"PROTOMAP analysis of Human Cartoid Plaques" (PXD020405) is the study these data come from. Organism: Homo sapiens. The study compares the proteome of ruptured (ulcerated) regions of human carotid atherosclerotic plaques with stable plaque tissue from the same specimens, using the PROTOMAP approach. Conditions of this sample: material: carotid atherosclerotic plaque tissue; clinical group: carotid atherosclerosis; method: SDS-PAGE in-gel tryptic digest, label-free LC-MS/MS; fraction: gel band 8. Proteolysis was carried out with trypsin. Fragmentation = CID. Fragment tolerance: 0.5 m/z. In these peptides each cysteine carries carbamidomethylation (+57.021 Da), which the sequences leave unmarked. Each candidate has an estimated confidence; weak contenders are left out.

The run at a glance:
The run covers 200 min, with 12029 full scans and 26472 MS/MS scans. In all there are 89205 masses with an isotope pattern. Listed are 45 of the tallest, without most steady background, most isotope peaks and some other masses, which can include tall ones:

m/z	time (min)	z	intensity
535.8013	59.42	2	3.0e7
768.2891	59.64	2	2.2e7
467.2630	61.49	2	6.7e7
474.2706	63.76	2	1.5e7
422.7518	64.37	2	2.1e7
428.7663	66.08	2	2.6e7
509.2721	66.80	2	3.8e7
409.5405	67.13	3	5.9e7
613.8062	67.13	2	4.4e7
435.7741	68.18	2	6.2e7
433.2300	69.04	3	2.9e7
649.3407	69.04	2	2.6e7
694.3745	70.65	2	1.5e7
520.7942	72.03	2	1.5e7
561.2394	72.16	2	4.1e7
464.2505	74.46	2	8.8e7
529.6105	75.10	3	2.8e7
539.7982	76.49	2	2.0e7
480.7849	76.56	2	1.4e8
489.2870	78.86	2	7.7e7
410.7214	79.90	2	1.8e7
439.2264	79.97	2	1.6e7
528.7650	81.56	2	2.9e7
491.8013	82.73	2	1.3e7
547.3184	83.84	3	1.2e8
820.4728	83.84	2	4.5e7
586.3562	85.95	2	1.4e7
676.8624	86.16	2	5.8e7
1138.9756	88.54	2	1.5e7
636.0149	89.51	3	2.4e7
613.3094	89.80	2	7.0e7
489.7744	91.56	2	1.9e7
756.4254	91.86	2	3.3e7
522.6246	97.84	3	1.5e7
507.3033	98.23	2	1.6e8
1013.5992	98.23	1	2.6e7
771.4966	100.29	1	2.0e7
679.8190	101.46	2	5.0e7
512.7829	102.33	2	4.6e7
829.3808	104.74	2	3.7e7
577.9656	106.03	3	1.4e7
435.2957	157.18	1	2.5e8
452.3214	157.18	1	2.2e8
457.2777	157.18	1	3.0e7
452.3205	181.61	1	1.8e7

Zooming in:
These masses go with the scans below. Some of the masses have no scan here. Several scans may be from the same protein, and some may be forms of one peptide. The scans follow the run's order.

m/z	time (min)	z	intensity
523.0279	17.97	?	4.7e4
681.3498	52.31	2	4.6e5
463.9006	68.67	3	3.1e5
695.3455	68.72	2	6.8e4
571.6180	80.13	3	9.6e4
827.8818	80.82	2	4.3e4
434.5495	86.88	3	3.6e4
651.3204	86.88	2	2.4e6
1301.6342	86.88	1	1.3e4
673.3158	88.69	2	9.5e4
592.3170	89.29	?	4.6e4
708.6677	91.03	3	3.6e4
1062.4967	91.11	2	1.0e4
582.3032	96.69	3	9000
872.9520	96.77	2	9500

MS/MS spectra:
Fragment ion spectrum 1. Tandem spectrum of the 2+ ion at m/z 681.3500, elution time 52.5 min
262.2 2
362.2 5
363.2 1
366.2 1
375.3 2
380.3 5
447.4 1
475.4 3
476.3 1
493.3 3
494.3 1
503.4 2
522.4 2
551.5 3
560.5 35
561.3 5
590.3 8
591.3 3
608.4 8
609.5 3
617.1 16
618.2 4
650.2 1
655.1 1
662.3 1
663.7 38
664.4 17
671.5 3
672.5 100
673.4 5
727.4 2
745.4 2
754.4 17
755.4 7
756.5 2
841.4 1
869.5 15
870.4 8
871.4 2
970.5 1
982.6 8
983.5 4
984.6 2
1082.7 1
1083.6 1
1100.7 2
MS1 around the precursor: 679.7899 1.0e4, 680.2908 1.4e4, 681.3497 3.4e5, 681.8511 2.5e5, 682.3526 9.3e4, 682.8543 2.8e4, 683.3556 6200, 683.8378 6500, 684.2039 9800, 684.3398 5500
Fragment annotation:
262.2  y2+ +SR
375.3  y3+ +I
503.4  y4+ +Q
754.4  y6+ +HN
869.5  y7+ +D
982.6  y8+ +L
560.5  y9++ +H
617.1  y10++ +L
380.3  b3+ +ELH
493.3  b4+ +L
608.4  b5+ +D
745.4  b6+ +H
1100.7  b9+ +NQI
362.2  b3-H2O+
475.4  b4-H2O+
590.3  b5-H2O+
727.4  b6-H2O+
672.5  precursor-H2O++
363.2  b3-H2O+ isotope
609.5  b5+ isotope
755.4  y6+ isotope
870.4  y7+ isotope
983.5  y8+ isotope
Suggested sequence: ELHLDHNQISR
Conf.: 99%
Other contenders: nothing close
Protein: Fibromodulin (FMOD, Q06828)

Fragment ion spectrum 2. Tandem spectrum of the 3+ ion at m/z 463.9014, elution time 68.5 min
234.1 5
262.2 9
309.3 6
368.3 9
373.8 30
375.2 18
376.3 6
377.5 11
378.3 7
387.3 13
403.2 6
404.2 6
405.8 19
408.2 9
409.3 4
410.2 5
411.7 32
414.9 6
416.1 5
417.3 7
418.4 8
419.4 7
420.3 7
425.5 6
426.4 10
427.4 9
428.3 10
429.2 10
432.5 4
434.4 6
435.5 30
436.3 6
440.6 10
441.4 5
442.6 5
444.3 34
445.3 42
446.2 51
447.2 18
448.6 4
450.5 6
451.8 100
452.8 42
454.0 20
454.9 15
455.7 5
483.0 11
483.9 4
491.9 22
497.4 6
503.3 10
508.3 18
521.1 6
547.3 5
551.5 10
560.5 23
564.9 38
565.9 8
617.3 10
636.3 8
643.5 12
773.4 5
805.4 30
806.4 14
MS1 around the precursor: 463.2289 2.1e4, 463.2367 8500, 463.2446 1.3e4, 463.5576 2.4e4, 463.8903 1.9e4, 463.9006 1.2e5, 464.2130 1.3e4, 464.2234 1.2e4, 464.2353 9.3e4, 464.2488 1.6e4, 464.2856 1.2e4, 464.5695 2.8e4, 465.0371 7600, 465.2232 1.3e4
Relative to scan 1, this peptide measures about 28.00 Da heavier. The peaks in common include that scan's y2+, y3+, y4+ and y9++. Shifted by that mass: that scan's b3+ to 408.2, b4+ to 521.1, b5+ to 636.3, b6+ to 773.4.
Fragment annotation:
262.2  y2+ +SR
375.2  y3+ +I
503.3  y4+ +Q
617.3  y5+ +N
309.3  y5++
435.5  y7++ +DH
491.9  y8++ +L
560.5  y9++ +H
373.8  y9+++
411.7  y10+++ +L
408.2  b3+ +[+27.9949]-ELH
521.1  b4+ +L
636.3  b5+ +D
773.4  b6+ +H
387.3  b6++
444.3  b7++ +N
508.3  b8++ +Q
564.9  b9++ +I
376.3  y3+ isotope
Suggested sequence: [+27.9949]-ELHLDHNQISR
Conf.: 85%
Other contenders: none of these (15%)
Protein: Fibromodulin (FMOD, Q06828)

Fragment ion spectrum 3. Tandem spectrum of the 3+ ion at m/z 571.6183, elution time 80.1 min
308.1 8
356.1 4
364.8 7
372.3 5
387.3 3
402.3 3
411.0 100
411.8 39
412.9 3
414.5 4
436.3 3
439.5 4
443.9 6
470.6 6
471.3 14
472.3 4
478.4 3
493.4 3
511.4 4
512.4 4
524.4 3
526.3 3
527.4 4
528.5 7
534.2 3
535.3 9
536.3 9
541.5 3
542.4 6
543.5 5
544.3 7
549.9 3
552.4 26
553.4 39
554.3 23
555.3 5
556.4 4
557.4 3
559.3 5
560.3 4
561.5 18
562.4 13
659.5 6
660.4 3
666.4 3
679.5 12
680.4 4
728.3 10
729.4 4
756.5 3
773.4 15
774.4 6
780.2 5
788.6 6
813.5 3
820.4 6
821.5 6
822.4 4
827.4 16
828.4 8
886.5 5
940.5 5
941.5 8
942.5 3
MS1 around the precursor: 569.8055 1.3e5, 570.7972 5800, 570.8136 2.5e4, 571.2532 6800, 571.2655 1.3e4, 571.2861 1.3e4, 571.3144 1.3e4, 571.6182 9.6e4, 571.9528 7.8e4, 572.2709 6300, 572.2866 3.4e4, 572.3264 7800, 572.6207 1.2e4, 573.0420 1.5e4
Fragment annotation:
659.5  y5+
773.4  y6+ +N
886.5  y7+ +L
827.4  b7+
940.5  b8+ +L
774.4  y6+ isotope
828.4  b7+ isotope
Suggested sequence: NEEPYGHLNPKWTK
Conf.: 90%
Other contenders: nothing close
Protein: Phosphatidylinositol 4-kinase type 2-alpha (PI4K2A, Q9BTU6)

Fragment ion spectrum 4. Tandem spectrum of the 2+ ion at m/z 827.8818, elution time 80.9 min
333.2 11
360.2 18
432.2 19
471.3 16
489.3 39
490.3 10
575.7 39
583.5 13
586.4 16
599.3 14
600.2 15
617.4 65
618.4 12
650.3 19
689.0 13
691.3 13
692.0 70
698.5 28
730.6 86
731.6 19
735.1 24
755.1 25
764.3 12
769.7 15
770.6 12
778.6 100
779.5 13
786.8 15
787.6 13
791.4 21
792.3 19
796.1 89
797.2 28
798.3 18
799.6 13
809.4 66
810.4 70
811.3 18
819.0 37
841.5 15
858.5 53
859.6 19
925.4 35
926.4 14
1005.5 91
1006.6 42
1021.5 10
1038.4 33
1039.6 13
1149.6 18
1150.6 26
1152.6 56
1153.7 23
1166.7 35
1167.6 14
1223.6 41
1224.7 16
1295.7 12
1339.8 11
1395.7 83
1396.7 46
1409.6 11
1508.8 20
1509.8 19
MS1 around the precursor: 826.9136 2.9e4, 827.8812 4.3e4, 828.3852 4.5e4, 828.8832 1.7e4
Fragment annotation:
360.2  y3+ +NVK
489.3  y4+ +E
617.4  y5+ +Q
730.6  y6+ +L
858.5  y7+ +Q
1005.5  y8+ +F
1152.6  y9+ +M[+15.9949]
1223.6  y10+ +A
1395.7  y12+ +GD
698.5  y12++
778.6  y13++ +C
432.2  b4+
650.3  b6+ +AM[+15.9949]
925.4  b8+ +FQ
1038.4  b9+ +L
1295.7  b11+ +QE
1409.6  b12+ +N
1508.8  b13+ +V
471.3  y4-H2O+
599.3  y5-H2O+
600.2  y5-NH3+
841.5  y7-NH3+
1021.5  b9-NH3+
819.0  precursor-H2O++
490.3  y4+ isotope
618.4  y5+ isotope
731.6  y6+ isotope
859.6  y7+ isotope
926.4  b8+ isotope
1006.6  y8+ isotope
1039.6  b9+ isotope
1153.7  y9+ isotope
1224.7  y10+ isotope
1396.7  y12+ isotope
1509.8  b13+ isotope
Suggested sequence: VCGDAM[+15.9949]FQLQENVK
Conf.: 99%
Other contenders: nothing close
Protein: Integrin alpha-7 (ITGA7, Q13683)

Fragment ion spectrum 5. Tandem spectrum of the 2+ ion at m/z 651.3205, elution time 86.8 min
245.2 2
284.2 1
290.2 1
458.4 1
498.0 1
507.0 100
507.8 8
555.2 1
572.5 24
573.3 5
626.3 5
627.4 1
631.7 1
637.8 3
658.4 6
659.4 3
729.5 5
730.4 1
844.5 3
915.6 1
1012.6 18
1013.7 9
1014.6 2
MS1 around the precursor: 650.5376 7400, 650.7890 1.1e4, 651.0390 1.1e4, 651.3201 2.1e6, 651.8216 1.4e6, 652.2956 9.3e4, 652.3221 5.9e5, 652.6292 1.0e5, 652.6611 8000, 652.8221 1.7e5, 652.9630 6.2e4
Fragment annotation:
658.4  y5+
729.5  y6+ +A
844.5  y7+ +D
1012.6  y9+ +PA
507.0  y9++
572.5  y10++ +M
290.2  b3+ +SAM
573.3  b6+ +PAD
626.3  b7-H2O+
627.4  b7-H2O+ isotope
659.4  y5+ isotope
730.4  y6+ isotope
1013.7  y9+ isotope
Suggested sequence: SAMPADAPLCLR
Conf.: 99%
Other contenders: nothing close
Protein: Fibromodulin (FMOD, Q06828)

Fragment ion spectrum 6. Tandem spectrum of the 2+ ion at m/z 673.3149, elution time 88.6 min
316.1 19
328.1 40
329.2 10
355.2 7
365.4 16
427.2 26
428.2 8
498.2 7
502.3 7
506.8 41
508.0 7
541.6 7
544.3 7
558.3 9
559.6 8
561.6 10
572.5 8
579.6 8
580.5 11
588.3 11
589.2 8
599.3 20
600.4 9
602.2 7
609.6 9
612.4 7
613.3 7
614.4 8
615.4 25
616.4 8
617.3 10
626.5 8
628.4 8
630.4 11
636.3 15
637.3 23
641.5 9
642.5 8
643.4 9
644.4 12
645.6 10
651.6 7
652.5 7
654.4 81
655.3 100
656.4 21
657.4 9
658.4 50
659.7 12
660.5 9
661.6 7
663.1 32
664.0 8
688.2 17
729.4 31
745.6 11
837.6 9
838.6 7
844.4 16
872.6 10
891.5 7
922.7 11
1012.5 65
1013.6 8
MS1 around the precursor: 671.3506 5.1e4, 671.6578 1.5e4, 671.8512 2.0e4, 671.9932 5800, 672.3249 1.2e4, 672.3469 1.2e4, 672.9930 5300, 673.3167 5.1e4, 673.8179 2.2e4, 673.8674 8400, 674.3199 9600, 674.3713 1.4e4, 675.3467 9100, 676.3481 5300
Fragment annotation:
658.4  y5+
729.4  y6+ +A
365.4  y6++
844.4  y7+ +D
1012.5  y9+ +PA
506.8  y9++
580.5  y10++ +M[+15.9949]
502.3  b5+
617.3  b6+ +D
688.2  b7+ +A
544.3  y4-NH3+
316.1  b3-H2O+
599.3  b6-H2O+
600.4  b6-H2O+ isotope
1013.6  y9+ isotope
Suggested sequence: S[+27.9949]AM[+15.9949]PADAPLCLR
Conf.: 50%
Other contenders: [+27.9949]-SAM[+15.9949]PADAPLCLR (40%); none of these (10%)
Protein: Fibromodulin (FMOD, Q06828)

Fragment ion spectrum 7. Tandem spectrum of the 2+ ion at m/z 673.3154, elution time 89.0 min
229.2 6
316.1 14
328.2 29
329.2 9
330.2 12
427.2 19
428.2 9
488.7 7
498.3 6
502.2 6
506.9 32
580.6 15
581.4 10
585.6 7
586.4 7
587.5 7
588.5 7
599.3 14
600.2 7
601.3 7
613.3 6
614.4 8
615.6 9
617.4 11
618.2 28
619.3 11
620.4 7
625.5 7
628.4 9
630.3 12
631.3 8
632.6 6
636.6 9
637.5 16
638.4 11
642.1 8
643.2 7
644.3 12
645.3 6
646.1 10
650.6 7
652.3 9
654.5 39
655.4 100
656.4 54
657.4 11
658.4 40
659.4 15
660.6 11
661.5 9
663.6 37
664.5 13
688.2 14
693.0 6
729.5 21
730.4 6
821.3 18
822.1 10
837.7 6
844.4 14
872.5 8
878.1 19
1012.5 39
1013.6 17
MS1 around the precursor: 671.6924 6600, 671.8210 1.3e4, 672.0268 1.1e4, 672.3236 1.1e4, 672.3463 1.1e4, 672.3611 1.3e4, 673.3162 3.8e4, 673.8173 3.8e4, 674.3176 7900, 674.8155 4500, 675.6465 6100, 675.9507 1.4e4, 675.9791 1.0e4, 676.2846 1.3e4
Compared with scan 5, the neutral mass is about 43.99 Da heavier. The peaks in common include scan 5's y5+, y6+, y7+, y9+ and y9++. Shifted by that mass: that scan's b6+ to 617.4.
Fragment annotation:
658.4  y5+
729.5  y6+ +A
844.4  y7+ +D
1012.5  y9+ +PA
506.9  y9++
580.6  y10++ +M[+15.9949]
502.2  b5+
617.4  b6+ +D
688.2  b7+ +A
316.1  b3-H2O+
599.3  b6-H2O+
659.4  y5+ isotope
730.4  y6+ isotope
1013.6  y9+ isotope
Suggested sequence: S[+27.9949]AM[+15.9949]PADAPLCLR
Conf.: 60%
Other contenders: [+27.9949]-SAM[+15.9949]PADAPLCLR (30%); none of these (10%)
Protein: Fibromodulin (FMOD, Q06828)

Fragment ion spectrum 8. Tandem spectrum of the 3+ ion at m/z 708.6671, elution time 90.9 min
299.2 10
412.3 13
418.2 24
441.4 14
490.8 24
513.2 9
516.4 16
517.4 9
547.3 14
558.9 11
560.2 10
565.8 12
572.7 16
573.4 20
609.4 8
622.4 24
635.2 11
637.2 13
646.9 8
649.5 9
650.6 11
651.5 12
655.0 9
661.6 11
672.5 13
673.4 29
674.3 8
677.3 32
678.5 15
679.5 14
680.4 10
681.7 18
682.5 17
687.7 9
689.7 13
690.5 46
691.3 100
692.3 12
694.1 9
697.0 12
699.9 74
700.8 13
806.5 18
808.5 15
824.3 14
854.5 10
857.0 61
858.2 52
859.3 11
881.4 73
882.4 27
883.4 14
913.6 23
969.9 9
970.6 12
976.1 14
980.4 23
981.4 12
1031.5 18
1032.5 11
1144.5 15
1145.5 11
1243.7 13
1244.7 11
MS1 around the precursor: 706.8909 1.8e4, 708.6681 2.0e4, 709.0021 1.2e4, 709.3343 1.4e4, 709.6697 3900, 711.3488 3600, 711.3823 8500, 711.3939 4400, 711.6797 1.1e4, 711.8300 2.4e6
Fragment annotation:
418.2  y3+ +NER
677.3  y5+ +CV
824.3  y6+ +M[+15.9949]
881.4  y7+ +G
441.4  y7++
980.4  y8+ +V
490.8  y8++
547.3  y9++ +L
646.9  y11++ +QA
806.5  y14++ +GM[+15.9949]D
857.0  y15++ +T
913.6  y16++ +I
969.9  y17++ +L
299.2  b3+ +GQL
412.3  b4+ +I
513.2  b5+ +T
1031.5  b10+
516.4  b10++
1144.5  b11+ +L
572.7  b11++
1243.7  b12+ +V
622.4  b12++
882.4  y7+ isotope
981.4  y8+ isotope
1032.5  b10+ isotope
1145.5  b11+ isotope
1244.7  b12+ isotope
Suggested sequence: GQLITGM[+15.9949]DQALVGM[+15.9949]CVNER
Conf.: 99%
Other contenders: nothing close
Protein: Peptidyl-prolyl cis-trans isomerase FKBP9 (FKBP9, O95302)

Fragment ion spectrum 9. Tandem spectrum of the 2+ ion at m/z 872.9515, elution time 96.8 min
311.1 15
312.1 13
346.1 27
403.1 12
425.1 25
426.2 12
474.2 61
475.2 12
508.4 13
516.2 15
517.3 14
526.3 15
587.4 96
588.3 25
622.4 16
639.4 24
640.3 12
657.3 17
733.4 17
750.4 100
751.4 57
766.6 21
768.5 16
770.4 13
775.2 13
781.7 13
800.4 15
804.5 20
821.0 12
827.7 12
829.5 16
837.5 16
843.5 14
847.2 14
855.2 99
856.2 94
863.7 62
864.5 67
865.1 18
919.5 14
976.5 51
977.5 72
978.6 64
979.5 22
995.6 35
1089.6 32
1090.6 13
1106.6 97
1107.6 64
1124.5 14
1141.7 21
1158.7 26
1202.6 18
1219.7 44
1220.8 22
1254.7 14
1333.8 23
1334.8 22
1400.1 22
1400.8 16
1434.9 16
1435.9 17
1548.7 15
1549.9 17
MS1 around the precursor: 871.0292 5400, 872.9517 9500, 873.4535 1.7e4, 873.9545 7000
Fragment annotation:
346.1  y3+ +GNR
474.2  y4+ +Q
587.4  y5+ +L
750.4  y6+ +Y
977.5  y8+ +NL
1106.6  y9+ +E
1219.7  y10+ +L
1333.8  y11+ +N
1434.9  y12+ +T
1548.7  y13+ +N
311.1  b3+ +PVN
526.3  b5+ +TN
639.4  b6+ +L
768.5  b7+ +E
995.6  b9+ +NL
1158.7  b10+ +Y
733.4  y6-NH3+
1089.6  y9-NH3+
1202.6  y10-NH3+
508.4  b5-H2O+
622.4  b6-NH3+
1141.7  b10-NH3+
1254.7  b11-NH3+
475.2  y4+ isotope
588.3  y5+ isotope
640.3  b6+ isotope
751.4  y6+ isotope
1090.6  y9-NH3+ isotope
1107.6  y9+ isotope
1220.8  y10+ isotope
1334.8  y11+ isotope
1435.9  y12+ isotope
1549.9  y13+ isotope
Suggested sequence: PVNTNLENLYLQGNR
Conf.: 99%
Other contenders: nothing close
Protein: Fibromodulin (FMOD, Q06828)

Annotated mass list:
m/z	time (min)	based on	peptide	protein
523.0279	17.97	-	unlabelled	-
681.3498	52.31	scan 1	ELHLDHNQISR	FMOD
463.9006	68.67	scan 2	[+27.9949]-ELHLDHNQISR	FMOD
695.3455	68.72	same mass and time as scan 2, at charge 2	[+27.9949]-ELHLDHNQISR	FMOD
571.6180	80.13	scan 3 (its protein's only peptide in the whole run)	NEEPYGHLNPKWTK	PI4K2A (rests on one peptide)
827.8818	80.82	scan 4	VCGDAM[+15.9949]FQLQENVK	ITGA7
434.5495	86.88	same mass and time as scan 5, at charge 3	SAMPADAPLCLR	FMOD
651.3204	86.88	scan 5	SAMPADAPLCLR	FMOD
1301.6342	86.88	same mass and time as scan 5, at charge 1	SAMPADAPLCLR	FMOD
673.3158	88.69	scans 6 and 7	S[+27.9949]AM[+15.9949]PADAPLCLR (site uncertain)	FMOD
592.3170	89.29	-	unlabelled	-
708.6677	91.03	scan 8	GQLITGM[+15.9949]DQALVGM[+15.9949]CVNER	FKBP9
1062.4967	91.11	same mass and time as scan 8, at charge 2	GQLITGM[+15.9949]DQALVGM[+15.9949]CVNER	FKBP9
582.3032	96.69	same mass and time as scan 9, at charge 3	PVNTNLENLYLQGNR	FMOD
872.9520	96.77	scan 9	PVNTNLENLYLQGNR	FMOD

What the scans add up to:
- Scans 1, 2, 5, 6, 7 and 9: 3 peptides of Fibromodulin (FMOD, Q06828). These scans cover residues 180-190, 310-324 and 358-369 of its 376 residues.